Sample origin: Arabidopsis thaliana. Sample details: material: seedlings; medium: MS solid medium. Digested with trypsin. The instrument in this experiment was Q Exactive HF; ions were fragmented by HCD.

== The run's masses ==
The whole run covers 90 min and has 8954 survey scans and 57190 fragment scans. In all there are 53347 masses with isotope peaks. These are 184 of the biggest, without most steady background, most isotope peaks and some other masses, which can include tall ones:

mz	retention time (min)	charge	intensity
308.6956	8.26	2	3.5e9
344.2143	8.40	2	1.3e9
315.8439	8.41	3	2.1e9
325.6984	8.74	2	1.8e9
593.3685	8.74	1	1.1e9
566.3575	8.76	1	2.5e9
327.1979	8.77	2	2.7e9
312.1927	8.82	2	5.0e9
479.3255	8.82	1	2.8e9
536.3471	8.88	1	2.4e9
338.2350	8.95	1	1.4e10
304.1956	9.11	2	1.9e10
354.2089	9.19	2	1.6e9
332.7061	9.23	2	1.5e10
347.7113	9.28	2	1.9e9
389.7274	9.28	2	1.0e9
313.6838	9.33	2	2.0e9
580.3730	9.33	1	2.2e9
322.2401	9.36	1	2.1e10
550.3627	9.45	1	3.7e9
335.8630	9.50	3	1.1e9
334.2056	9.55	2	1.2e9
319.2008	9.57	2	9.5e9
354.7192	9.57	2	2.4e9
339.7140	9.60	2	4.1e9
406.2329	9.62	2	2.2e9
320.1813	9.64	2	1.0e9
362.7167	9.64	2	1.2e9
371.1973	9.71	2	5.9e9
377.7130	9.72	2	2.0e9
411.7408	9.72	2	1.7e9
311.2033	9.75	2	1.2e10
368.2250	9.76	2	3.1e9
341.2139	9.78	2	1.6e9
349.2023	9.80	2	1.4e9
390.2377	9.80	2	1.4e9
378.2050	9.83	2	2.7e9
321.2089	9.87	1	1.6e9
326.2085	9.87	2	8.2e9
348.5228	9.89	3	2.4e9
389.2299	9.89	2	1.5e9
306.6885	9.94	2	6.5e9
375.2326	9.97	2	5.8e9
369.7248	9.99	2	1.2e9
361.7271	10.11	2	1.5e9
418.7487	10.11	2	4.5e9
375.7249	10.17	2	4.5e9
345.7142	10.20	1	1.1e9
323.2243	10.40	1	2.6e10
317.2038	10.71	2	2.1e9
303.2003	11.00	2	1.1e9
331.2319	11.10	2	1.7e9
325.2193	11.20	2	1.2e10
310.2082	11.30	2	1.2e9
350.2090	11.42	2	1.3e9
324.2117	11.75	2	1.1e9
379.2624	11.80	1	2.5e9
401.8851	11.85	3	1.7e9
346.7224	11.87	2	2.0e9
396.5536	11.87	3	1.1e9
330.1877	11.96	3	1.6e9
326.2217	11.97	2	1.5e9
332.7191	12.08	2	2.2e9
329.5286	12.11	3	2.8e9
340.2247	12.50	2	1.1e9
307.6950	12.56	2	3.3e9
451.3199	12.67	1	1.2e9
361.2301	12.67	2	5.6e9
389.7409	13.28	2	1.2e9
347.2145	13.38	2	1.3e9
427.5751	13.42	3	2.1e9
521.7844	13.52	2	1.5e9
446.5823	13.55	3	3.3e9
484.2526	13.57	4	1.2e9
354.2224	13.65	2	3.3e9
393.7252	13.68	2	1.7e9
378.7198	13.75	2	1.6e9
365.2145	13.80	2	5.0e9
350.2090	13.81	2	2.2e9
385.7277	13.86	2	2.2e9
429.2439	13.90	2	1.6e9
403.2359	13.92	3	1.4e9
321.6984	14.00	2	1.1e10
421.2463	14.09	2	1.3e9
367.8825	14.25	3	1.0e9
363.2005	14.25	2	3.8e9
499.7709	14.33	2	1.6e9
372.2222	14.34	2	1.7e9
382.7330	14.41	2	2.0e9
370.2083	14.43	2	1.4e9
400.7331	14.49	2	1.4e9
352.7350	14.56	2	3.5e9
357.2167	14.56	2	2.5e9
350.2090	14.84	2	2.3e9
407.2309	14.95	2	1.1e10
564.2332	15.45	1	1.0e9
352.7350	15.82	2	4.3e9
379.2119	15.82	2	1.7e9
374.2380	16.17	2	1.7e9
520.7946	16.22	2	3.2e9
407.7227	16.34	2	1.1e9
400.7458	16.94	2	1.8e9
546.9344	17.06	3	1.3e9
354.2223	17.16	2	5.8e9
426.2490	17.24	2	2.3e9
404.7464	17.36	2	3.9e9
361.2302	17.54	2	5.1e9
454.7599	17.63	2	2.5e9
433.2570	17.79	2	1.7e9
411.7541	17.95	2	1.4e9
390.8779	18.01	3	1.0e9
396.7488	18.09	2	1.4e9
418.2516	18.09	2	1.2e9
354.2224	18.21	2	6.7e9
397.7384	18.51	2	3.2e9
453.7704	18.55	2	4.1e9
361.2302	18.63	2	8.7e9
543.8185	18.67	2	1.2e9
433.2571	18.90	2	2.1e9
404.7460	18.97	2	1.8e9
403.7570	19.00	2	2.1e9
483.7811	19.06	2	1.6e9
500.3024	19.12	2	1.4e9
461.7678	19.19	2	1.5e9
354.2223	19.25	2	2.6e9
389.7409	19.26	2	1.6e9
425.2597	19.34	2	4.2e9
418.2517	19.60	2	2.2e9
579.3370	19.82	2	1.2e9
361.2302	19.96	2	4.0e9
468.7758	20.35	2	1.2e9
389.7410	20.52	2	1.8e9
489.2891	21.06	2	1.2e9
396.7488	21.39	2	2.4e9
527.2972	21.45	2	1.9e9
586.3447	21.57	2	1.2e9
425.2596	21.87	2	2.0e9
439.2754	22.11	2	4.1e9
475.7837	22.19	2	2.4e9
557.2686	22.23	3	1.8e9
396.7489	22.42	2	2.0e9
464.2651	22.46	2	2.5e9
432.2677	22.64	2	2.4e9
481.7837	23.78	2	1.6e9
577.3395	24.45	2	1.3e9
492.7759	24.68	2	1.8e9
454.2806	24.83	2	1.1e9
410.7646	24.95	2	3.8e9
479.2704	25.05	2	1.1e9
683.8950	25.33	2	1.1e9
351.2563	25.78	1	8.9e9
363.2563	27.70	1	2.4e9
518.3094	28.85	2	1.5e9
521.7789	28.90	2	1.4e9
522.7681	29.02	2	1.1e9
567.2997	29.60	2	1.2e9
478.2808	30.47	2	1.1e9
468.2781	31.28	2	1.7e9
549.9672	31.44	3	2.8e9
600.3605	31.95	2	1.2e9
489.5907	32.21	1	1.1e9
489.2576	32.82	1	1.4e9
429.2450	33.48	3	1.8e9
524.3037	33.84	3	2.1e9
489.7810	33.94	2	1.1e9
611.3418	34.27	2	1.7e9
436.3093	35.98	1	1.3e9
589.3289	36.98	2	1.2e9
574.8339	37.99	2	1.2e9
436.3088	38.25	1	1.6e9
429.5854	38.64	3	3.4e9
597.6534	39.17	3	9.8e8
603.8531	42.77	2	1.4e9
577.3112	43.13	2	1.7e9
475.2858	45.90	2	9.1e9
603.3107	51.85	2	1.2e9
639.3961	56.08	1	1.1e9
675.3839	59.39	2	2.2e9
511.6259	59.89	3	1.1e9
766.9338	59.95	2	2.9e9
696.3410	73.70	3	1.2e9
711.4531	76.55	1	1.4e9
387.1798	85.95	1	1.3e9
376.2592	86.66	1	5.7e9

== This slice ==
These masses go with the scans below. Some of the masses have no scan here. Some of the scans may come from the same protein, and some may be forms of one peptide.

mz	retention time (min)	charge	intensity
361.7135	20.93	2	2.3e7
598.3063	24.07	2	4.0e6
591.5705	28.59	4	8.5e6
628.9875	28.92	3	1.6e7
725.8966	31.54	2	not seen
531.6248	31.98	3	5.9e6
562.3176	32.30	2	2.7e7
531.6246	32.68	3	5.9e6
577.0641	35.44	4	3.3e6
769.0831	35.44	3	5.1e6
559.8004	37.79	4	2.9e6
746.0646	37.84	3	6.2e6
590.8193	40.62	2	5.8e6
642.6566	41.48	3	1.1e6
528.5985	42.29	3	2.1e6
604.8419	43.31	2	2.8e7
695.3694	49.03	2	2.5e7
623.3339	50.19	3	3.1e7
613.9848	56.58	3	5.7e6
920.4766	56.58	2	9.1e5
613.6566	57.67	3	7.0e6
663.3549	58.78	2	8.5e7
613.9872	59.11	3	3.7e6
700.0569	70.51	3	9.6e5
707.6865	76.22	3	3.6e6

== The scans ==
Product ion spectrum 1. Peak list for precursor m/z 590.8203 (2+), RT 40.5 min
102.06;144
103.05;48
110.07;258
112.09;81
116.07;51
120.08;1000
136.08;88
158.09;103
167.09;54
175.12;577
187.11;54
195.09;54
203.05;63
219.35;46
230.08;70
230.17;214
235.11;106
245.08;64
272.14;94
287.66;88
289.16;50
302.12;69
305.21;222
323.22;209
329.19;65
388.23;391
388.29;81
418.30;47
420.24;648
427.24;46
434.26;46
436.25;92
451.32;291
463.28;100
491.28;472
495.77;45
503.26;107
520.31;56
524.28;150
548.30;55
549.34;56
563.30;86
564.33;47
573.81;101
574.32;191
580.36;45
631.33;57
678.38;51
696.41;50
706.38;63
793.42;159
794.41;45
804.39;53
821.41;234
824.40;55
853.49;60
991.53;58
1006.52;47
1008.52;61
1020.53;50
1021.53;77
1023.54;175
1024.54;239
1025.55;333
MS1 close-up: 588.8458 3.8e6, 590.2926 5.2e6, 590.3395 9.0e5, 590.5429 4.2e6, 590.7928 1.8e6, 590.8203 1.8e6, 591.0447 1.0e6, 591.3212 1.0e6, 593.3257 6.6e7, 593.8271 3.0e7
Proposed sequence: [TMTpro]-MIEDVNR
Estimated probability: 99%
Not ruled out: n/a
Protein: Probable inactive receptor kinase At2g26730 (At2g26730, O48788)
Annotation: 102.06 -> imm E, 112.09 -> imm R-17, 158.09 -> y1-17, 175.12 -> y1, 272.14 -> y2-17, 289.16 -> y2, 305.21 -> cleaved tag, 388.23 -> y3, 436.25 -> b1, 503.26 -> y4, 549.34 -> b2, 678.38 -> b3, 1006.52 -> b6

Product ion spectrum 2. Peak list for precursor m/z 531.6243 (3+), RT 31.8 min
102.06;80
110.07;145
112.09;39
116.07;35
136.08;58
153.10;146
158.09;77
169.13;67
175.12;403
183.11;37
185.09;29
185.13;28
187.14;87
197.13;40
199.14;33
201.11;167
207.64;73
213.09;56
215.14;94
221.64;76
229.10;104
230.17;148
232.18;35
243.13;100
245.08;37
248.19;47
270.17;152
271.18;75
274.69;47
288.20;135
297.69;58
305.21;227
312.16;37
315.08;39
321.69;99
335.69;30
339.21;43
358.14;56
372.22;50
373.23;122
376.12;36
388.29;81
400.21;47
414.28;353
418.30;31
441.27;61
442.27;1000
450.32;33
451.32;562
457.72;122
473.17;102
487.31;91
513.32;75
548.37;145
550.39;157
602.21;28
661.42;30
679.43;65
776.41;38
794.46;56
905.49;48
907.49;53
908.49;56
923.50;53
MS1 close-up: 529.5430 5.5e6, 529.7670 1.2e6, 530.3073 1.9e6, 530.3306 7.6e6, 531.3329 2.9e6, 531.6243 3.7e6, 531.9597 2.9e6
Proposed sequence: [TMTpro]-HPMEDEVK[TMTpro]
Estimated probability: 99%
Not ruled out: n/a
Protein: MLP-like protein 28 (MLP28, Q9SSK9)
Annotation: 102.06 -> imm E, 110.07 -> imm H, 201.11 -> PM-28 internal, 221.64 -> b1(2+), 229.10 -> PM internal, 245.08 -> ED internal, 270.17 -> b2(2+), 305.21 -> cleaved tag, 335.69 -> b3(2+), 358.14 -> PME internal, 376.12 -> MED internal, 400.21 -> b4(2+), 414.28 -> a1, 442.27 -> b1, 451.32 -> y1, 457.72 -> b5(2+), 473.17 -> PMED internal, 550.39 -> y2, 602.21 -> PMEDE internal, 661.42 -> y3-18, 679.43 -> y3, 794.46 -> y4, 905.49 -> y5-18, 923.50 -> y5

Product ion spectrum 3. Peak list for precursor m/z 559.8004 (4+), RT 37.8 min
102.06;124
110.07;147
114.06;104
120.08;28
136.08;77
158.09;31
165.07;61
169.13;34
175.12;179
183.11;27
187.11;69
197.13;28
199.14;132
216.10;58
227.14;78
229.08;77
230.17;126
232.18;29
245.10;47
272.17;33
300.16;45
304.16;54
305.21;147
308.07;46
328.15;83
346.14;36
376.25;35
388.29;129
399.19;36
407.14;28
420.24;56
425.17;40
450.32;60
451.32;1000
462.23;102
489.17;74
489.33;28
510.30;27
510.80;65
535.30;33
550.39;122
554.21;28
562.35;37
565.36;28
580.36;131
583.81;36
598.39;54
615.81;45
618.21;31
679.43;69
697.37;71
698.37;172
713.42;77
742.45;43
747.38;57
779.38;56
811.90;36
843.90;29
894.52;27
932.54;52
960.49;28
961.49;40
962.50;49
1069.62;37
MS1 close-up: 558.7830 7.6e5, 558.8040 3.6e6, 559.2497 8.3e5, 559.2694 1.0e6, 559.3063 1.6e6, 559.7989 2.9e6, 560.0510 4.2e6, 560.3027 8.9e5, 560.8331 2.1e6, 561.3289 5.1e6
Compared with scan 2, the neutral mass is about 643.32 Da heavier. Recurring here: scan 2's y1, y2 and y3. Moved by the same mass, divided by the ion's charge: scan 2's b5(2+) to 779.38 (b11(2+) here).
Proposed sequence: [Acetyl]-ADVATK[TMTpro]HPM[Oxidation]EDEVK[TMTpro]
Estimated probability: 99%
Not ruled out: n/a
Protein: MLP-like protein 28 (MLP28, Q9SSK9)
Annotation: 102.06 -> imm E, 110.07 -> imm H, 114.06 -> b1, 229.08 -> b2, 300.16 -> a3, 305.21 -> cleaved tag, 328.15 -> b3, 399.19 -> b4, 451.32 -> y1, 489.17 -> PM[Oxidation]ED internal, 535.30 -> b7(2+), 550.39 -> y2, 618.21 -> PM[Oxidation]EDE internal, 679.43 -> y3, 742.45 -> ATK[TMTpro]H internal, 779.38 -> b11(2+), 843.90 -> b12(2+), 932.54 -> b6

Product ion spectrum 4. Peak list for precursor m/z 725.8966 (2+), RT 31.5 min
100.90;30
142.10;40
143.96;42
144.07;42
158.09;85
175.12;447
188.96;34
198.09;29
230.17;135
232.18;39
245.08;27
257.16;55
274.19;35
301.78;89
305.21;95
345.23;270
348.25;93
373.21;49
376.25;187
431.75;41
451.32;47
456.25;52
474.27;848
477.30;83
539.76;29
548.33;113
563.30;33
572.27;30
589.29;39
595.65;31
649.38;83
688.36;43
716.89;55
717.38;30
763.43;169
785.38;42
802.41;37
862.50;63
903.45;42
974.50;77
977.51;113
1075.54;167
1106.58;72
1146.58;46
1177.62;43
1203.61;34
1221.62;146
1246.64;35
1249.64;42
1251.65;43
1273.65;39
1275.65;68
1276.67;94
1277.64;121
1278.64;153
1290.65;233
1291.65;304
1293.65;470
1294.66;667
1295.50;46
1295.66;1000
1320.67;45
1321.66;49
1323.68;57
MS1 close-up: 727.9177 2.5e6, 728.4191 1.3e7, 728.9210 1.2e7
Proposed sequence: [TMTpro]-ATATNVDEAVR
Estimated probability: 99%
Not ruled out: n/a
Protein: Phototropin-2 (PHOT2, P93025)
Annotation: 158.09 -> y1-17, 175.12 -> y1, 245.08 -> DE internal, 257.16 -> y2-17, 274.19 -> y2, 305.21 -> cleaved tag, 345.23 -> y3, 348.25 -> a1, 376.25 -> b1, 456.25 -> y4-18, 474.27 -> y4, 477.30 -> b2, 548.33 -> b3, 572.27 -> y5-17, 589.29 -> y5, 649.38 -> b4, 688.36 -> y6, 716.89 -> precursor-18(2+), 717.38 -> precursor-17(2+), 763.43 -> b5, 785.38 -> y7-17, 802.41 -> y7, 862.50 -> b6, 903.45 -> y8, 974.50 -> y9, 977.51 -> b7, 1075.54 -> y10, 1106.58 -> b8, 1177.62 -> b9, 1276.67 -> b10

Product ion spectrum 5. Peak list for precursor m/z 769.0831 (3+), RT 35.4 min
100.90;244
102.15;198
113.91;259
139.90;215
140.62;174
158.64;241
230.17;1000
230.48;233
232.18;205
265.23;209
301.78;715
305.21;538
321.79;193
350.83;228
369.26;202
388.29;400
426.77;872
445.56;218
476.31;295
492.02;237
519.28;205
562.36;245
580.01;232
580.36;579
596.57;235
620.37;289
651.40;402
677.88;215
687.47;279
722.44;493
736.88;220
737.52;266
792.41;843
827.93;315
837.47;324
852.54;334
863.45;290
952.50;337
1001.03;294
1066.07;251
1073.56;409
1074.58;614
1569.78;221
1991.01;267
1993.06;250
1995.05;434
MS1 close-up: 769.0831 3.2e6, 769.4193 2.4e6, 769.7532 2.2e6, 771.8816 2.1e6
Proposed sequence: [TMTpro]-K[TMTpro]DVATDDDDAAK[TMTpro]E
Estimated probability: 99%
Not ruled out: n/a
Protein: Membrane steroid-binding protein 2 (MSBP2, Q9M2Z4)
Annotation: 305.21 -> cleaved tag, 369.26 -> b1(2+), 426.77 -> b2(2+), 476.31 -> b3(2+), 562.36 -> b5(2+), 580.36 -> y2, 651.40 -> y3, 722.44 -> y4, 737.52 -> b1, 792.41 -> b9(2+), 827.93 -> b10(2+), 837.47 -> y5, 852.54 -> b2, 863.45 -> b11(2+), 952.50 -> y6

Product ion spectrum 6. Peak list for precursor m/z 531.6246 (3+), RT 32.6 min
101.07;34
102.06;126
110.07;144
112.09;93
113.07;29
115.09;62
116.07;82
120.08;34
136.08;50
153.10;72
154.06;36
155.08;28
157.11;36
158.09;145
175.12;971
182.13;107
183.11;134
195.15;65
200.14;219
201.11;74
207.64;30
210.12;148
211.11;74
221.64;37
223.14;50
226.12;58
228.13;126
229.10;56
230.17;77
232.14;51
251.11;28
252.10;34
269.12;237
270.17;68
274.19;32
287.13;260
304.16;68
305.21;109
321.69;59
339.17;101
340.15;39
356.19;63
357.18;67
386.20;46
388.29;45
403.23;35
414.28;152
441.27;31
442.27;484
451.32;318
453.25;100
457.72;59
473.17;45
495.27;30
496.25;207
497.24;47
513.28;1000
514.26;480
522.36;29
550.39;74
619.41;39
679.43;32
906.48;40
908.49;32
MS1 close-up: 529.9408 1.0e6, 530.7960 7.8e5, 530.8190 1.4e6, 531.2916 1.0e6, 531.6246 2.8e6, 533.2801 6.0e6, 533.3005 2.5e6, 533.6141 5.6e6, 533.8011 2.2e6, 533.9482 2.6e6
Same precursor as scan 2. Recurring here: that scan's b1, b1(2+), b2(2+), b5(2+), y1, y2 and y3.
Proposed sequence: [TMTpro]-HPMEDEVK[TMTpro]
Estimated probability: 98%
Not ruled out: n/a
Protein: MLP-like protein 28 (MLP28, Q9SSK9)
Annotation: 102.06 -> imm E, 110.07 -> imm H, 221.64 -> b1(2+), 270.17 -> b2(2+), 305.21 -> cleaved tag, 414.28 -> a1, 442.27 -> b1, 451.32 -> y1, 453.25 -> y5-18(2+), 457.72 -> b5(2+), 550.39 -> y2, 679.43 -> y3

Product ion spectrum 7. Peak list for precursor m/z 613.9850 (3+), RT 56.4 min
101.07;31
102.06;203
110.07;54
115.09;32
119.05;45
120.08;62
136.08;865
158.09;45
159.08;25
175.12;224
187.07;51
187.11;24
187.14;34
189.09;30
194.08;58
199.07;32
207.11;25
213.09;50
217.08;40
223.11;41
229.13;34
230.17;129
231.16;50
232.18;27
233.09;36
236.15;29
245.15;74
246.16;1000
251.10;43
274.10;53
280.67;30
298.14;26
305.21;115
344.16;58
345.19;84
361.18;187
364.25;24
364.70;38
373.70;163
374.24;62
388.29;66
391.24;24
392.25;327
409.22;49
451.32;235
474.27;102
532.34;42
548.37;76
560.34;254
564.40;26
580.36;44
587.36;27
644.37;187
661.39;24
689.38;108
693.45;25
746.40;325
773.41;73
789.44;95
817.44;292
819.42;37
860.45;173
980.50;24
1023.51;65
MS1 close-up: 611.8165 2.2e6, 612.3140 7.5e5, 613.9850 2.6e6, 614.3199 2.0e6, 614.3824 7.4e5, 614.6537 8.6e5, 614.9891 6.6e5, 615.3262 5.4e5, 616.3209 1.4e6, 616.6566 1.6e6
Proposed sequence: [TMTpro]-SPAEGAYSEGLLN[Deamidated]AR
Estimated probability: 99%
Not ruled out: n/a
Protein: hypothetical protein (AN1_LOCUS6189, A0A654EN28)
Annotation: 102.06 -> imm E, 136.08 -> imm Y, 158.09 -> y1-17, 159.08 -> EG-28 internal, 175.12 -> y1, 187.07 -> EG internal, 189.09 -> SE-28 internal, 199.07 -> SE-18 internal, 217.08 -> SE internal, 223.11 -> YS-28 internal, 229.13 -> y2-17, 233.09 -> YS-18 internal, 246.16 -> y2, 251.10 -> YS internal, 274.10 -> SEG internal, 298.14 -> PAE internal, 305.21 -> cleaved tag, 344.16 -> y3-17, 361.18 -> y3, 364.25 -> a1, 392.25 -> b1, 474.27 -> y4, 532.34 -> a3, 560.34 -> b3, 587.36 -> y5, 644.37 -> y6, 661.39 -> a4, 689.38 -> b4, 746.40 -> b5, 773.41 -> y7, 789.44 -> a6, 817.44 -> b6, 860.45 -> y8, 980.50 -> b7, 1023.51 -> y9

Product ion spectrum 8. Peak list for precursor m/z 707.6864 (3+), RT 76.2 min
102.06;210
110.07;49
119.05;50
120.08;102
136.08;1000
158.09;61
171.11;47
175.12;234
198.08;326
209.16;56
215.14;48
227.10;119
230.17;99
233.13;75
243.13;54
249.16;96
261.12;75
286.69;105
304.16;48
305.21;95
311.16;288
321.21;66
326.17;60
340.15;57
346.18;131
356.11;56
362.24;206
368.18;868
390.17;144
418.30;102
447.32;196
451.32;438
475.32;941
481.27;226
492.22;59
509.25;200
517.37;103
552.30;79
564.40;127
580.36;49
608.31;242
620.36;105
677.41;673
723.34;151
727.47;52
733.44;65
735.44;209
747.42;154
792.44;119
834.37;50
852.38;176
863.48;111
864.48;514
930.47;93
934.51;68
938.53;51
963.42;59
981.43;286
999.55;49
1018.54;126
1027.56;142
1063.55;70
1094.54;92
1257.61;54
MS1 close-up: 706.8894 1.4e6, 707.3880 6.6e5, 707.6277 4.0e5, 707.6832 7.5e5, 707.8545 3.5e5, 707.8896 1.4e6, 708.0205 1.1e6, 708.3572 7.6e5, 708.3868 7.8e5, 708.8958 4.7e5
Proposed sequence: [TMTpro]-GIPYEYIEEDVYGNR
Estimated probability: 99%
Not ruled out: n/a
Protein: Glutathione S-transferase U8 (GSTU8, Q9SR36)
Annotation: 102.06 -> imm E, 136.08 -> imm Y, 158.09 -> y1-17, 175.12 -> y1, 215.14 -> IE-28 internal, 233.13 -> PY-28 internal, 243.13 -> IE internal, 261.12 -> PY internal, 305.21 -> cleaved tag, 346.18 -> y3, 362.24 -> b1, 390.17 -> PYE internal, 447.32 -> a2, 475.32 -> b2, 492.22 -> y4-17, 509.25 -> y4, 608.31 -> y5, 723.34 -> y6, 735.44 -> b4, 834.37 -> y7-18, 852.38 -> y7, 864.48 -> b5, 963.42 -> y8-18, 981.43 -> y8

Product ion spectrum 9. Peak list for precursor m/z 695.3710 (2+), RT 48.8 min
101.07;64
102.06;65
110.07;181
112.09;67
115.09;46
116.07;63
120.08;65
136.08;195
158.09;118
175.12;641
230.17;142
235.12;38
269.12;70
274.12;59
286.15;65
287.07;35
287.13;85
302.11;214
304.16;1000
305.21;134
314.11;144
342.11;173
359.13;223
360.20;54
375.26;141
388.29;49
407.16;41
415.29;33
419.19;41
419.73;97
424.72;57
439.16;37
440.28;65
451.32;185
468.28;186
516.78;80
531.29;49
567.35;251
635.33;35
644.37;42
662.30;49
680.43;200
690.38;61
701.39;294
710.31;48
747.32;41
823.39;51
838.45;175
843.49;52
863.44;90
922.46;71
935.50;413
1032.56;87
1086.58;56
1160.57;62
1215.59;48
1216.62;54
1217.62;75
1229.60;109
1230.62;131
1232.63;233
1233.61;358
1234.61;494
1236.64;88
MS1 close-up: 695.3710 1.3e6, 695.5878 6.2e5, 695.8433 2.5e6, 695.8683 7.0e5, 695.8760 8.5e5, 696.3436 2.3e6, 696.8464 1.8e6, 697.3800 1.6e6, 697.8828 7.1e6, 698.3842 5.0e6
Proposed sequence: [TMTpro]-YVIYQDER
Estimated probability: 99%
Not ruled out: n/a
Protein: Metal-dependent protein hydrolase (MJC20.7, F4K000)
Annotation: 101.07 -> imm Q, 102.06 -> imm E, 112.09 -> imm R-17, 136.08 -> imm Y, 158.09 -> y1-17, 175.12 -> y1, 286.15 -> y2-18, 287.13 -> y2-17, 304.16 -> y2, 305.21 -> cleaved tag, 407.16 -> YQD internal, 419.19 -> y3, 440.28 -> a1, 468.28 -> b1, 567.35 -> b2, 680.43 -> b3, 710.31 -> y5, 823.39 -> y6, 843.49 -> b4, 922.46 -> y7, 1086.58 -> b6

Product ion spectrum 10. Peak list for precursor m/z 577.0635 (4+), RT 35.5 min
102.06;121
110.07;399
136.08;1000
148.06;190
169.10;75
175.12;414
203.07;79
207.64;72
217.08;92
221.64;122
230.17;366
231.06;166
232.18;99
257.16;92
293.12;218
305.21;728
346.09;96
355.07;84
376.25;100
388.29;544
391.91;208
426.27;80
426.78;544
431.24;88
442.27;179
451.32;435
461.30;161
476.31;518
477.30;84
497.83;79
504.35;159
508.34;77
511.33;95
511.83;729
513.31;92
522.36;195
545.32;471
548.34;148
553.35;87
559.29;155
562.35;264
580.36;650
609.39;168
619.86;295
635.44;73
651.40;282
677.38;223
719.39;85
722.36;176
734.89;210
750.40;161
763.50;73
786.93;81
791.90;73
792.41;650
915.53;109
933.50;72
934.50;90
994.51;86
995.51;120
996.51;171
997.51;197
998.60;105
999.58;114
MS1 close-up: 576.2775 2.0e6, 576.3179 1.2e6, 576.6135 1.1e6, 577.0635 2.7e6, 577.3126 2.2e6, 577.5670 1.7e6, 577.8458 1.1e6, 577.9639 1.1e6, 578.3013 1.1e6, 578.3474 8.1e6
The same neutral mass as scan 5, in a different charge state and at about the same time. The peaks in common include that scan's b2(2+), b3(2+), b5(2+), b9(2+), y2 and y3.
Proposed sequence: [TMTpro]-K[TMTpro]DVATDDDDAAK[TMTpro]E
Estimated probability: 99%
Not ruled out: n/a
Protein: Membrane steroid-binding protein 2 (MSBP2, Q9M2Z4)
Annotation: 102.06 -> imm E, 148.06 -> y1, 305.21 -> cleaved tag, 346.09 -> DDD internal, 426.78 -> b2(2+), 476.31 -> b3(2+), 511.83 -> b4(2+), 553.35 -> b5-18(2+), 562.35 -> b5(2+), 580.36 -> y2, 619.86 -> b6(2+), 651.40 -> y3, 677.38 -> b7(2+), 734.89 -> b8(2+), 792.41 -> b9(2+)

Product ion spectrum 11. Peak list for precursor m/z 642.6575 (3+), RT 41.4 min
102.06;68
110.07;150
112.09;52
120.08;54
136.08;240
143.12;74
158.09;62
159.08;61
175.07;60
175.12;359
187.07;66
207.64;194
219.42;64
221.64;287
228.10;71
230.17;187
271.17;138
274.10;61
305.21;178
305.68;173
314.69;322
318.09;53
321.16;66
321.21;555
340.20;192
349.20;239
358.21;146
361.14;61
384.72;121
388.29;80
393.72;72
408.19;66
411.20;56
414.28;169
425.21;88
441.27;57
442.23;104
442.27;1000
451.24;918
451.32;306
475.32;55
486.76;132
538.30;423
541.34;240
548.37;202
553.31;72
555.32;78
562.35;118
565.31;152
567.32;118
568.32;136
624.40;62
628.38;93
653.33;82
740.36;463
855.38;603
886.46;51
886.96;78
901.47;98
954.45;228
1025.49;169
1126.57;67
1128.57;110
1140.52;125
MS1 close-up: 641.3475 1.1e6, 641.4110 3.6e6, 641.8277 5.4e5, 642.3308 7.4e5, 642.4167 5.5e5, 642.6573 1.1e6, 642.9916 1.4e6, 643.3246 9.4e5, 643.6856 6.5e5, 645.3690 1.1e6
Proposed sequence: [TMTpro]-HVSSADAVDSDLSYR
Estimated probability: 99%
Not ruled out: n/a
Protein: Trafficking protein particle complex subunit 13 (AN1_LOCUS11328, A0A654F2Y3)
Annotation: 110.07 -> imm H, 112.09 -> imm R-17, 136.08 -> imm Y, 158.09 -> y1-17, 159.08 -> SA internal, 175.07 -> SS internal, 175.12 -> y1, 187.07 -> AD internal, 221.64 -> b1(2+), 271.17 -> b2(2+), 274.10 -> SAD internal, 305.21 -> cleaved tag, 305.68 -> b3-18(2+), 314.69 -> b3(2+), 318.09 -> DSD internal, 321.16 -> y2-17, 349.20 -> b4-18(2+), 358.21 -> b4(2+), 361.14 -> SSAD internal, 384.72 -> b5-18(2+), 393.72 -> b5(2+), 408.19 -> y3-17, 414.28 -> a1, 425.21 -> y3, 442.23 -> b6-18(2+), 442.27 -> b1, 451.24 -> b6(2+), 486.76 -> b7(2+), 538.30 -> y4, 541.34 -> b2, 628.38 -> b3, 653.33 -> y5, 740.36 -> y6, 855.38 -> y7, 901.47 -> b6, 954.45 -> y8, 1025.49 -> y9, 1140.52 -> y10

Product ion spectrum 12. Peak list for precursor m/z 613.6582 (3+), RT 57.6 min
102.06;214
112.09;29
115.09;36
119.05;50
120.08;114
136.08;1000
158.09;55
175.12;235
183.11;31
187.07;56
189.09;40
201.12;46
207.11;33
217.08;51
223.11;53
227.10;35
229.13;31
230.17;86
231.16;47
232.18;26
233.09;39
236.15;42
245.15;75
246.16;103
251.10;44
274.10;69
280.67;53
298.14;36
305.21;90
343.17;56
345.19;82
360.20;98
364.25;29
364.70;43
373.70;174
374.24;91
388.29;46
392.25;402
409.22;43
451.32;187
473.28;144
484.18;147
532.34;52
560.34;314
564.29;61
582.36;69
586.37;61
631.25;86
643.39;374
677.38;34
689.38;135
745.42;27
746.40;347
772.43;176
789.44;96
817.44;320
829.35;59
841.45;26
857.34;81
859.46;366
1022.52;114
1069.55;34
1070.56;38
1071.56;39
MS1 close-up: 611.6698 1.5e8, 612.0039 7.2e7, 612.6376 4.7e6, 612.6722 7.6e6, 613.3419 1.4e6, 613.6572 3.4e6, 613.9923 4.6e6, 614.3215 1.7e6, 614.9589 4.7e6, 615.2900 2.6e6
Relative to scan 7, the neutral mass is about 0.98 Da lighter. Recurring here: scan 7's b1, b3, b4, b5, b6, y1 and y2. Moved by the same mass: scan 7's y3 to 360.20, y4 to 473.28, y5 to 586.37, y6 to 643.39, y7 to 772.43.
Proposed sequence: [TMTpro]-SPAEGAYSEGLLNAR
Estimated probability: 99%
Not ruled out: n/a
Protein: hypothetical protein (AN1_LOCUS6189, A0A654EN28)
Annotation: 102.06 -> imm E, 112.09 -> imm R-17, 136.08 -> imm Y, 158.09 -> y1-17, 175.12 -> y1, 187.07 -> EG internal, 189.09 -> SE-28 internal, 217.08 -> SE internal, 223.11 -> YS-28 internal, 229.13 -> y2-17, 233.09 -> YS-18 internal, 246.16 -> y2, 251.10 -> YS internal, 274.10 -> SEG internal, 298.14 -> PAE internal, 305.21 -> cleaved tag, 343.17 -> y3-17, 360.20 -> y3, 364.25 -> a1, 392.25 -> b1, 473.28 -> y4, 532.34 -> a3, 560.34 -> b3, 586.37 -> y5, 643.39 -> y6, 689.38 -> b4, 746.40 -> b5, 772.43 -> y7, 789.44 -> a6, 817.44 -> b6, 841.45 -> y8-18, 859.46 -> y8, 1022.52 -> y9

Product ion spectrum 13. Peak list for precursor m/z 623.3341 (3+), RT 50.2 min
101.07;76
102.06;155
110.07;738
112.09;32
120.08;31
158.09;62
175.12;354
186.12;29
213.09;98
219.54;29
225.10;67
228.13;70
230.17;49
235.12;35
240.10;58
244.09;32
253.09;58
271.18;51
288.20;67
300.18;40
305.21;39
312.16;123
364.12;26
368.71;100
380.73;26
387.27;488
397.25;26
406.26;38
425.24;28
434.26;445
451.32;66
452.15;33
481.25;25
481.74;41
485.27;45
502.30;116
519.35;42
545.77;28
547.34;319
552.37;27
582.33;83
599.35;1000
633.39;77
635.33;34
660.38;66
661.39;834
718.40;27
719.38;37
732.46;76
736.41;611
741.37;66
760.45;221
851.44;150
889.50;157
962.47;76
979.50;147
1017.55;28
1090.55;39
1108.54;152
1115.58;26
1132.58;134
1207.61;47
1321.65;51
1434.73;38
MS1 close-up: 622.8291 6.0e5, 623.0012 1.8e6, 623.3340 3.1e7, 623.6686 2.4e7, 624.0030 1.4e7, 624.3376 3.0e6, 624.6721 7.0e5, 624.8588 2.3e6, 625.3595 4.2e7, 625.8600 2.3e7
Proposed sequence: [TMTpro]-ELNVEQDHPDVLR
Estimated probability: 99%
Not ruled out: n/a
Protein: Metal-dependent protein hydrolase (MJC20.7, F4K000)
Annotation: 101.07 -> imm Q, 102.06 -> imm E, 110.07 -> imm H, 112.09 -> imm R-17, 158.09 -> y1-17, 175.12 -> y1, 213.09 -> PD internal, 225.10 -> DH-28 internal, 228.13 -> LN internal, 235.12 -> HP internal, 244.09 -> QD internal, 253.09 -> DH internal, 271.18 -> y2-17, 288.20 -> y2, 300.18 -> y5(2+), 305.21 -> cleaved tag, 312.16 -> PDV internal, 368.71 -> y6(2+), 387.27 -> y3, 406.26 -> a1, 425.24 -> PDVL internal, 434.26 -> b1, 481.25 -> y8-18(2+), 481.74 -> y8-17(2+), 485.27 -> y4-17, 502.30 -> y4, 519.35 -> a2, 545.77 -> y9-18(2+), 547.34 -> b2, 582.33 -> y5-17, 599.35 -> y5, 633.39 -> a3, 635.33 -> b8(2+), 661.39 -> b3, 718.40 -> y6-18, 719.38 -> y6-17, 732.46 -> a4, 736.41 -> y6, 741.37 -> b10(2+), 760.45 -> b4, 851.44 -> y7, 889.50 -> b5, 962.47 -> y8-17, 979.50 -> y8, 1017.55 -> b6, 1108.54 -> y9, 1132.58 -> b7, 1207.61 -> y10, 1321.65 -> y11, 1434.73 -> y12

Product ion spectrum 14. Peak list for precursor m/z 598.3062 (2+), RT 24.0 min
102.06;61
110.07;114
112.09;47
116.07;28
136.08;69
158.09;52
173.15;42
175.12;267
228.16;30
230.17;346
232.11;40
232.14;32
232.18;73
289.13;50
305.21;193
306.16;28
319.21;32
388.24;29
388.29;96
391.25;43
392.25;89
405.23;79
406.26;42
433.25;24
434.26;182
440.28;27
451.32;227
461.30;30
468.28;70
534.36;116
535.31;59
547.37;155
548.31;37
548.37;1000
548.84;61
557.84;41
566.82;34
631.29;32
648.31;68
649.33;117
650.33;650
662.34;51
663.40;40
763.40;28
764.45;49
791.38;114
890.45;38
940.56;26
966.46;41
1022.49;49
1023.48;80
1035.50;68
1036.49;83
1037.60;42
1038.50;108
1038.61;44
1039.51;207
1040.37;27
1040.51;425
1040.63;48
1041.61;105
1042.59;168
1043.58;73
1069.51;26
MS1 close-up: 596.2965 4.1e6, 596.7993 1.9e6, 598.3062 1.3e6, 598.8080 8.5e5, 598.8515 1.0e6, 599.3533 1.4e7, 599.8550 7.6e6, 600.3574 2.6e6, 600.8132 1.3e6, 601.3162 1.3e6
Proposed sequence: [TMTpro]-GGENEVMR
Estimated probability: 90%
Not ruled out: n/a
Protein: RNA-binding protein CP33, chloroplastic (CP33, Q39061)
Annotation: 102.06 -> imm E, 112.09 -> imm R-17, 158.09 -> y1-17, 175.12 -> y1, 289.13 -> y2-17, 305.21 -> cleaved tag, 306.16 -> y2, 405.23 -> y3, 631.29 -> y5-17, 648.31 -> y5, 662.34 -> b4, 791.38 -> b5, 890.45 -> b6

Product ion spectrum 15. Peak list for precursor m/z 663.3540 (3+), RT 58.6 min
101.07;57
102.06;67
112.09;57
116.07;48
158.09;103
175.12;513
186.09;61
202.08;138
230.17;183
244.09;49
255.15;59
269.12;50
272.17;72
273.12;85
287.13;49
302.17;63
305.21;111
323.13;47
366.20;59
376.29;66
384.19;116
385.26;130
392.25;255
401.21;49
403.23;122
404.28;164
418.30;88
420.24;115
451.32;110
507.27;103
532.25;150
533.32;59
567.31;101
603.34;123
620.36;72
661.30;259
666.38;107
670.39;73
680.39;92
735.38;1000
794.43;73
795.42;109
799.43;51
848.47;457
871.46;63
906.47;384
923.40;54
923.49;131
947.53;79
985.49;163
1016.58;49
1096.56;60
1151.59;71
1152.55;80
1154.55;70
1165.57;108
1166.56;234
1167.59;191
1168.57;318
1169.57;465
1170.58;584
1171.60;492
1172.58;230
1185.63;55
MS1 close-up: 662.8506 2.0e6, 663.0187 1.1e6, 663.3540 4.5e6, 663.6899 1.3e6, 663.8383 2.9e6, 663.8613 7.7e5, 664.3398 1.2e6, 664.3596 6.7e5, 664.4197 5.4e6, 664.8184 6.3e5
Proposed sequence: [TMTpro]-SPNQASLGEEGIDLPR via the M+1 peak
Estimated probability: 99%
Not ruled out: n/a
Protein: Probable inactive receptor kinase At2g26730 (At2g26730, O48788)
Annotation: 101.07 -> imm Q, 102.06 -> imm E, 112.09 -> imm R-17, 158.09 -> y1-17, 175.12 -> y1, 255.15 -> y2-17, 269.12 -> QAS-18 internal, 272.17 -> y2, 287.13 -> QAS internal, 305.21 -> cleaved tag, 385.26 -> y3, 392.25 -> b1, 603.34 -> b3, 670.39 -> y6, 799.43 -> y7, 871.46 -> b6-18, 985.49 -> y9, 1168.57 -> y11-17, 1169.57 -> y11-17 iso1, 1170.58 -> y11-17 iso2, 1171.60 -> b9-17

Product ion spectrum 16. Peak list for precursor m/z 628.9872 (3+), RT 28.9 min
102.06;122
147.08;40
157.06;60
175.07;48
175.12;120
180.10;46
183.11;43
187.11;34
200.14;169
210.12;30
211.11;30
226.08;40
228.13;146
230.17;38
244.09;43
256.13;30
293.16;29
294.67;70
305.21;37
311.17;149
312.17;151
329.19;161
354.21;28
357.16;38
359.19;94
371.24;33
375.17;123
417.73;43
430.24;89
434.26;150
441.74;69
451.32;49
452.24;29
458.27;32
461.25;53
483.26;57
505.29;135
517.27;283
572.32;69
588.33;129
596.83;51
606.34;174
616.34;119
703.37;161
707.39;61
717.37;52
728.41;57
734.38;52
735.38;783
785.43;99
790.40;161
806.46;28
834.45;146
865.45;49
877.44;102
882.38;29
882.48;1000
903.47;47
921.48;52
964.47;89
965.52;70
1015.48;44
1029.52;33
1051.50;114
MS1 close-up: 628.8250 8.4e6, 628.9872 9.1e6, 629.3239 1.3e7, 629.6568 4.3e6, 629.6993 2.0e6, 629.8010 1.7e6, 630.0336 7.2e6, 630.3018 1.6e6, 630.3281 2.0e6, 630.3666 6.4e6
Proposed sequence: [TMTpro]-EATEVSSSSSVSTPGR
Estimated probability: 99%
Not ruled out: n/a
Protein: hypothetical protein (AN1_LOCUS6189, A0A654EN28)
Annotation: 102.06 -> imm E, 147.08 -> SS-28 internal, 157.06 -> SS-18 internal, 175.07 -> SS internal, 175.12 -> y1, 187.11 -> VS internal, 256.13 -> TPG internal, 305.21 -> cleaved tag, 312.17 -> y3-17, 329.19 -> y3, 430.24 -> y4, 434.26 -> b1, 505.29 -> b2, 517.27 -> y5, 588.33 -> b3-18, 606.34 -> b3, 616.34 -> y6, 703.37 -> y7, 707.39 -> a4, 717.37 -> b4-18, 735.38 -> b4, 790.40 -> y8, 806.46 -> a5, 834.45 -> b5, 877.44 -> y9, 903.47 -> b6-18, 921.48 -> b6, 964.47 -> y10, 1051.50 -> y11

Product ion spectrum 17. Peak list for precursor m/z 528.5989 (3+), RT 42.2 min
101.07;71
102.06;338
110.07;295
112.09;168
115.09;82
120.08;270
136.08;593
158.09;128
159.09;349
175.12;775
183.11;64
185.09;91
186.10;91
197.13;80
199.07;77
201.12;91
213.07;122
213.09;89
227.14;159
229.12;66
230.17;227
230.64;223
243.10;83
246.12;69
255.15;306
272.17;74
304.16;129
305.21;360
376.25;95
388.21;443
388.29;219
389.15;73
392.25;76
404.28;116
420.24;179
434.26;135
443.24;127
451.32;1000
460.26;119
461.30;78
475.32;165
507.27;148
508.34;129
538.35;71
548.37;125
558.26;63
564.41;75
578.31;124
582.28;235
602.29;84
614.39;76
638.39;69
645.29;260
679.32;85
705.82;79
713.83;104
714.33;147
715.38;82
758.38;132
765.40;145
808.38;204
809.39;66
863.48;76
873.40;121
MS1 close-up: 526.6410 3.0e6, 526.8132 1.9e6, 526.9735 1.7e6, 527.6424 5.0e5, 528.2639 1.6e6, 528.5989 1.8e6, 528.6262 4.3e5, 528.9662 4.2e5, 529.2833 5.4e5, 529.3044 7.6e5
Proposed sequence: [TMTpro]-DSWDLSDRER via the M+1 peak
Estimated probability: 99%
Not ruled out: n/a
Protein: Phototropin-2 (PHOT2, P93025)
Annotation: 102.06 -> imm E, 112.09 -> imm R-17, 158.09 -> y1-17, 159.09 -> imm W, 175.12 -> y1, 230.64 -> y3(2+), 304.16 -> y2, 305.21 -> cleaved tag, 388.21 -> y6(2+), 389.15 -> SWD internal, 392.25 -> a1, 420.24 -> b1, 443.24 -> y3-17, 460.26 -> y3, 507.27 -> b2, 558.26 -> y4-17, 582.28 -> y9(2+), 645.29 -> y5-17, 758.38 -> y6-17, 808.38 -> b4, 873.40 -> y7-17

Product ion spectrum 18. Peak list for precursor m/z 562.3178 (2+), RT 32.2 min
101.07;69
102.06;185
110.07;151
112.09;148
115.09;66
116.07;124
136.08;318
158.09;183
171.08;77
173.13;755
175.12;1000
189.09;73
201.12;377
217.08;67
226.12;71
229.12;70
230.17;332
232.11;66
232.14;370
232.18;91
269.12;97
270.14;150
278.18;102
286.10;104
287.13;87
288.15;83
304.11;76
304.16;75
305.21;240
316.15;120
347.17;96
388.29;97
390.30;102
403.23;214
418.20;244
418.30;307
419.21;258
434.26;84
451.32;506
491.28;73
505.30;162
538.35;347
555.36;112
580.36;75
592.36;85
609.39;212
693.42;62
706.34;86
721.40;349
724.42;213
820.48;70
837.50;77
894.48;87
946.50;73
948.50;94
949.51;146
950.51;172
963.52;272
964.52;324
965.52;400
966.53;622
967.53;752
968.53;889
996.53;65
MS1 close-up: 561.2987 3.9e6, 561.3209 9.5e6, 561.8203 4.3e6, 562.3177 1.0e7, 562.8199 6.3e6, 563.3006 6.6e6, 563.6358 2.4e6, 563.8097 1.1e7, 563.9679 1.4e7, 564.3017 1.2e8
Proposed sequence: [TMTpro]-LSSEVER
Estimated probability: 95%
Not ruled out: n/a
Protein: Phototropin-2 (PHOT2, P93025)
Annotation: 102.06 -> imm E, 112.09 -> imm R-17, 158.09 -> y1-17, 175.12 -> y1, 286.10 -> SSE-18 internal, 287.13 -> y2-17, 304.11 -> SSE internal, 304.16 -> y2, 305.21 -> cleaved tag, 316.15 -> SEV internal, 390.30 -> a1, 403.23 -> y3, 418.30 -> b1, 592.36 -> b3, 706.34 -> y6, 721.40 -> b4, 820.48 -> b5, 949.51 -> b6, 950.51 -> b6 iso1

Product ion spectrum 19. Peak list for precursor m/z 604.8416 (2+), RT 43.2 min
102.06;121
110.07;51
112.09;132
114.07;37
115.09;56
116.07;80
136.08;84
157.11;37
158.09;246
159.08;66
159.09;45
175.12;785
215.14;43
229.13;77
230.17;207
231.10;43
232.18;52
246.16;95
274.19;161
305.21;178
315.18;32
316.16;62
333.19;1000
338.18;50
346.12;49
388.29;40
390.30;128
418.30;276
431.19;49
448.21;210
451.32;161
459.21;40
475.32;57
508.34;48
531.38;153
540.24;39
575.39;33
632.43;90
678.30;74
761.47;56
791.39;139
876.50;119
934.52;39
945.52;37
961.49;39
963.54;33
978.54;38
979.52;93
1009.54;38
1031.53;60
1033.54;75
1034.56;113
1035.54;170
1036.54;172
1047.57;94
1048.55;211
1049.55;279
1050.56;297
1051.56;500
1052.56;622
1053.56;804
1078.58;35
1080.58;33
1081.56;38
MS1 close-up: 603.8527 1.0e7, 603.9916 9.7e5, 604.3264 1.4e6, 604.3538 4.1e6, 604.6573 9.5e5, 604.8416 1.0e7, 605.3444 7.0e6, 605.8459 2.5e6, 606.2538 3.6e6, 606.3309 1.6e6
Proposed sequence: [TMTpro]-ILTEDSAR
Estimated probability: 99%
Not ruled out: n/a
Protein: Phototropin-2 (PHOT2, P93025)
Annotation: 102.06 -> imm E, 112.09 -> imm R-17, 157.11 -> y1-18, 158.09 -> y1-17, 159.08 -> SA internal, 175.12 -> y1, 215.14 -> LT internal, 229.13 -> y2-17, 231.10 -> TE internal, 246.16 -> y2, 305.21 -> cleaved tag, 315.18 -> y3-18, 316.16 -> y3-17, 333.19 -> y3, 346.12 -> TED internal, 390.30 -> a1, 418.30 -> b1, 431.19 -> y4-17, 448.21 -> y4, 459.21 -> LTED internal, 531.38 -> b2, 632.43 -> b3, 678.30 -> y6, 761.47 -> b4, 791.39 -> y7, 876.50 -> b5, 945.52 -> b6-18, 1034.56 -> b7

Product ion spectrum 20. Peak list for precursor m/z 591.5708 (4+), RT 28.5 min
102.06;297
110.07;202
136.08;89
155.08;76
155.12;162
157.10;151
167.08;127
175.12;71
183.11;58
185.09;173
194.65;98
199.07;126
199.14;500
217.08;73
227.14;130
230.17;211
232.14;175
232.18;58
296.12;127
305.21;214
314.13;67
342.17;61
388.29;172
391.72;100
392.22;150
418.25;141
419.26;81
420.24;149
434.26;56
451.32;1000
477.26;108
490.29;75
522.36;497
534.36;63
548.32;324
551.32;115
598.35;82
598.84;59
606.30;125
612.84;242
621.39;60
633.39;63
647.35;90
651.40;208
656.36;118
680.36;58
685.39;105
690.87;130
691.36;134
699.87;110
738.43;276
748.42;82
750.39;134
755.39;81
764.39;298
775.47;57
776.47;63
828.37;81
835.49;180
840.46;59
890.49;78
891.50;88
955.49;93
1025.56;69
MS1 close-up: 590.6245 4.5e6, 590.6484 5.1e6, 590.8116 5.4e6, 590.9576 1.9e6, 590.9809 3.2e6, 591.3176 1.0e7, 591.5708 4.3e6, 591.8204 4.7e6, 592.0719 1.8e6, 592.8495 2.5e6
Proposed sequence: [TMTpro]-DGEGK[TMTpro]ESSEPSEAK[TMTpro] via the M+1 peak
Estimated probability: 99%
Not ruled out: n/a
Protein: Membrane steroid-binding protein 2 (MSBP2, Q9M2Z4)
Annotation: 102.06 -> imm E, 157.10 -> PS-28 internal, 167.08 -> PS-18 internal, 185.09 -> PS internal, 199.07 -> ES-18 internal, 217.08 -> ES internal, 296.12 -> SEP-18 internal, 305.21 -> cleaved tag, 314.13 -> SEP internal, 418.25 -> y5(2+), 420.24 -> b1, 451.32 -> y1, 477.26 -> b2, 522.36 -> y2, 548.32 -> b5(2+), 606.30 -> b3, 612.84 -> b6(2+), 633.39 -> y3-18, 647.35 -> b7-18(2+), 651.40 -> y3, 656.36 -> b7(2+), 690.87 -> b8-18(2+), 691.36 -> b8-17(2+), 699.87 -> b8(2+), 738.43 -> y4, 748.42 -> EGK[TMTpro]E internal, 755.39 -> b9-18(2+), 764.39 -> b9(2+), 835.49 -> y5

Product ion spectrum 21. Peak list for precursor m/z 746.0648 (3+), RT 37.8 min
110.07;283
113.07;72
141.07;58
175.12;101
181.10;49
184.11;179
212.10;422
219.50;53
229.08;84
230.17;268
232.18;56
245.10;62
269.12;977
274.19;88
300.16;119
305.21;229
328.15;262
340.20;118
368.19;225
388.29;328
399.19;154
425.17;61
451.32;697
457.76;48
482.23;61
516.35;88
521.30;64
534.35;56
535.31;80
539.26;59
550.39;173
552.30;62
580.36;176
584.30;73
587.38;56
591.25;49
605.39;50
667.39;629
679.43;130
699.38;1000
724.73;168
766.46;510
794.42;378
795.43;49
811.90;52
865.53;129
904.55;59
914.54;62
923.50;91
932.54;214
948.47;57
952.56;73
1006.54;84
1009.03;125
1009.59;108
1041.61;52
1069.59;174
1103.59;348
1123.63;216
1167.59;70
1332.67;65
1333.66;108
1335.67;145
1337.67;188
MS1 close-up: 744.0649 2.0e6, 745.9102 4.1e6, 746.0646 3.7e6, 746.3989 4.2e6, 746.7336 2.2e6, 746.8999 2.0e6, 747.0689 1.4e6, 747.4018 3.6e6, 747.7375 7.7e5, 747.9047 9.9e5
The same neutral mass as scan 3, in a different charge state and at about the same time. The peaks in common include scan 3's b2, b3, b4, b6, b7(2+), y1, y2 and y3.
Proposed sequence: [Acetyl]-ADVATK[TMTpro]HPM[Oxidation]EDEVK[TMTpro]
Estimated probability: 99%
Not ruled out: n/a
Protein: MLP-like protein 28 (MLP28, Q9SSK9)
Annotation: 110.07 -> imm H, 229.08 -> b2, 300.16 -> a3, 305.21 -> cleaved tag, 328.15 -> b3, 399.19 -> b4, 451.32 -> y1, 457.76 -> b6-18(2+), 482.23 -> b5-18, 535.31 -> b7(2+), 550.39 -> y2, 552.30 -> y7-64(2+), 584.30 -> y7(2+), 587.38 -> ATK[TMTpro]-18 internal, 605.39 -> ATK[TMTpro] internal, 679.43 -> y3, 724.73 -> precursor-64(3+), 904.55 -> a6, 923.50 -> y5, 932.54 -> b6, 1006.54 -> y6-64, 1069.59 -> b7, 1103.59 -> y7-64, 1167.59 -> y7

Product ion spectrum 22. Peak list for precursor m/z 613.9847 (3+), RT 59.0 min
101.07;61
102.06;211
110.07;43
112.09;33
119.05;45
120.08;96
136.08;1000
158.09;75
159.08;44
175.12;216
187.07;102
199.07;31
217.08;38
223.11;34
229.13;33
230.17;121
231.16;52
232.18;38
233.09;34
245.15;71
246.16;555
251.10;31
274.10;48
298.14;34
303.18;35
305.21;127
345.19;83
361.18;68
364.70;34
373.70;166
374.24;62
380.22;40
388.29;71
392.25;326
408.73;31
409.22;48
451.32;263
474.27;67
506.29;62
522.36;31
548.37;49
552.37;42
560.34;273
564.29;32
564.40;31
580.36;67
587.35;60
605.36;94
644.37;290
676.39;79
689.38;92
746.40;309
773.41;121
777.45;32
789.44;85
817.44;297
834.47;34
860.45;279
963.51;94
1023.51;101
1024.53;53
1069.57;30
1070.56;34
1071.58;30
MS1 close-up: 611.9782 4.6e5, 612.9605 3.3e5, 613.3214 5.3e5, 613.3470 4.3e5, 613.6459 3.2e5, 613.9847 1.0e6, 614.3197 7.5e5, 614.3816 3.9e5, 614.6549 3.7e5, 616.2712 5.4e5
The same precursor as scan 7, but 3 min later. The peaks in common include scan 7's y2, y3, y4, y5, y6, y7, y8 and y9.
Proposed sequence: [TMTpro]-SPAEGAYSEGLLN[Deamidated]AR
Estimated probability: 99%
Not ruled out: n/a
Protein: hypothetical protein (AN1_LOCUS6189, A0A654EN28)
Annotation: 102.06 -> imm E, 112.09 -> imm R-17, 136.08 -> imm Y, 158.09 -> y1-17, 159.08 -> EG-28 internal, 175.12 -> y1, 187.07 -> EG internal, 199.07 -> SE-18 internal, 217.08 -> SE internal, 223.11 -> YS-28 internal, 229.13 -> y2-17, 233.09 -> YS-18 internal, 246.16 -> y2, 251.10 -> YS internal, 274.10 -> SEG internal, 298.14 -> PAE internal, 305.21 -> cleaved tag, 361.18 -> y3, 392.25 -> b1, 474.27 -> y4, 560.34 -> b3, 587.35 -> y5, 644.37 -> y6, 689.38 -> b4, 746.40 -> b5, 773.41 -> y7, 789.44 -> a6, 817.44 -> b6, 860.45 -> y8, 1023.51 -> y9

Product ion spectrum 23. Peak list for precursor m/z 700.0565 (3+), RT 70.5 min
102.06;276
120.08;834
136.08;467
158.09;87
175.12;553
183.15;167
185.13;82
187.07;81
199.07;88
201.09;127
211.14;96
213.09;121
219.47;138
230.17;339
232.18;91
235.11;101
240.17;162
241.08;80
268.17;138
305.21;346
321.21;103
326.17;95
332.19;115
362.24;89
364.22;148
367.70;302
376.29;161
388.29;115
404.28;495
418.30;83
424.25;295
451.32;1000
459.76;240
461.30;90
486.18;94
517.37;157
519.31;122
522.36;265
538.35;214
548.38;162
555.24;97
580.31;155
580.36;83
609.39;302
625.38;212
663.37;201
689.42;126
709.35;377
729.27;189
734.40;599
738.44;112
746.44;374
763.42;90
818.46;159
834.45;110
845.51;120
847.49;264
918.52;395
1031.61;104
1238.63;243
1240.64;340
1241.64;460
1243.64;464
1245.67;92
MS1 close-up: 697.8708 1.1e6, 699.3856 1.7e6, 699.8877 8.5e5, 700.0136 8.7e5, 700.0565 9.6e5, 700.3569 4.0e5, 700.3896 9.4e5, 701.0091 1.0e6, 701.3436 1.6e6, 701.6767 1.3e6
Proposed sequence: [TMTpro]-TQEALALAEEESAK[TMTpro]
Estimated probability: 99%
Not ruled out: n/a
Protein: PH, RCC1 and FYVE domains-containing protein 1 (PRAF1, Q947D2)
Annotation: 102.06 -> imm E, 305.21 -> cleaved tag, 451.32 -> y1, 522.36 -> y2, 609.39 -> y3, 663.37 -> b3, 734.40 -> b4, 738.44 -> y4, 847.49 -> b5, 918.52 -> b6, 1031.61 -> b7

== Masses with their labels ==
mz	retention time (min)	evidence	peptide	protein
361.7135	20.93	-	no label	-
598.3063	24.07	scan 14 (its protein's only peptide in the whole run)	[TMTpro]-GGENEVMR	CP33 (rests on one peptide)
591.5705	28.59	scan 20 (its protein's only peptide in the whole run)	[TMTpro]-DGEGK[TMTpro]ESSEPSEAK[TMTpro] via the M+1 peak	MSBP2 (rests on one peptide)
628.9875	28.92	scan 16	[TMTpro]-EATEVSSSSSVSTPGR	hypothetical protein (A0A654EN28)
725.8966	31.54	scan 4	[TMTpro]-ATATNVDEAVR	PHOT2
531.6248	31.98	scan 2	[TMTpro]-HPMEDEVK[TMTpro]	MLP28
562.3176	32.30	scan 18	[TMTpro]-LSSEVER	PHOT2
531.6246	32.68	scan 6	[TMTpro]-HPMEDEVK[TMTpro]	MLP28
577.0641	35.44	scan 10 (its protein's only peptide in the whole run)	[TMTpro]-K[TMTpro]DVATDDDDAAK[TMTpro]E	MSBP2 (rests on one peptide)
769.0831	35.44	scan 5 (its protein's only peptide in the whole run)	[TMTpro]-K[TMTpro]DVATDDDDAAK[TMTpro]E	MSBP2 (rests on one peptide)
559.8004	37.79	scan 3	[Acetyl]-ADVATK[TMTpro]HPM[Oxidation]EDEVK[TMTpro]	MLP28
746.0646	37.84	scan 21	[Acetyl]-ADVATK[TMTpro]HPM[Oxidation]EDEVK[TMTpro]	MLP28
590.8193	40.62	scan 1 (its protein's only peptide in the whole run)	[TMTpro]-MIEDVNR	At2g26730 (rests on one peptide)
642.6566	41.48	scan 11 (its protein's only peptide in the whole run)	[TMTpro]-HVSSADAVDSDLSYR	Trafficking protein particle complex subunit 13 (A0A654F2Y3) (rests on one peptide)
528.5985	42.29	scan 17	[TMTpro]-DSWDLSDRER via the M+1 peak	PHOT2
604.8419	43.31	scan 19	[TMTpro]-ILTEDSAR	PHOT2
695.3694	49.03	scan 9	[TMTpro]-YVIYQDER	MJC20.7
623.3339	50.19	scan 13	[TMTpro]-ELNVEQDHPDVLR	MJC20.7
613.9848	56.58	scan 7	[TMTpro]-SPAEGAYSEGLLN[Deamidated]AR	hypothetical protein (A0A654EN28)
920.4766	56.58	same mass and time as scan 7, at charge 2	[TMTpro]-SPAEGAYSEGLLN[Deamidated]AR	hypothetical protein (A0A654EN28)
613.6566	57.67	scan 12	[TMTpro]-SPAEGAYSEGLLNAR	hypothetical protein (A0A654EN28)
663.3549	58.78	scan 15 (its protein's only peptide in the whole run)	[TMTpro]-SPNQASLGEEGIDLPR via the M+1 peak	At2g26730 (rests on one peptide)
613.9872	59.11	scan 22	[TMTpro]-SPAEGAYSEGLLN[Deamidated]AR	hypothetical protein (A0A654EN28)
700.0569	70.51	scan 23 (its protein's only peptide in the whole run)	[TMTpro]-TQEALALAEEESAK[TMTpro]	PRAF1 (rests on one peptide)
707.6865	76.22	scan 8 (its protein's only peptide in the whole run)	[TMTpro]-GIPYEYIEEDVYGNR	GSTU8 (rests on one peptide)

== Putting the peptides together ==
- Scans 1 and 15: 2 peptides of Probable inactive receptor kinase At2g26730 (At2g26730, O48788). These scans cover residues 544-559 and 615-621 of its 658 residues.
- Scans 2, 3, 6 and 21: 2 peptides of MLP-like protein 28 (MLP28, Q9SSK9). These scans cover residues 2-15 of its 335 residues.
- Scans 4, 17, 18 and 19: 4 peptides of Phototropin-2 (PHOT2, P93025). These scans cover residues 91-97, 363-372, 517-527 and 673-680 of its 915 residues.
- Scans 5, 10 and 20: 2 peptides of Membrane steroid-binding protein 2 (MSBP2, Q9M2Z4). These scans cover residues 170-183 and 221-233 of its 233 residues.
- Scans 7, 12, 16 and 22: 2 peptides of hypothetical protein (AN1_LOCUS6189, A0A654EN28). These scans cover residues 64-79 and 121-135 of its 287 residues.
- Scans 9 and 13: 2 peptides of Metal-dependent protein hydrolase (MJC20.7, F4K000). These scans cover residues 148-160 and 295-302 of its 373 residues.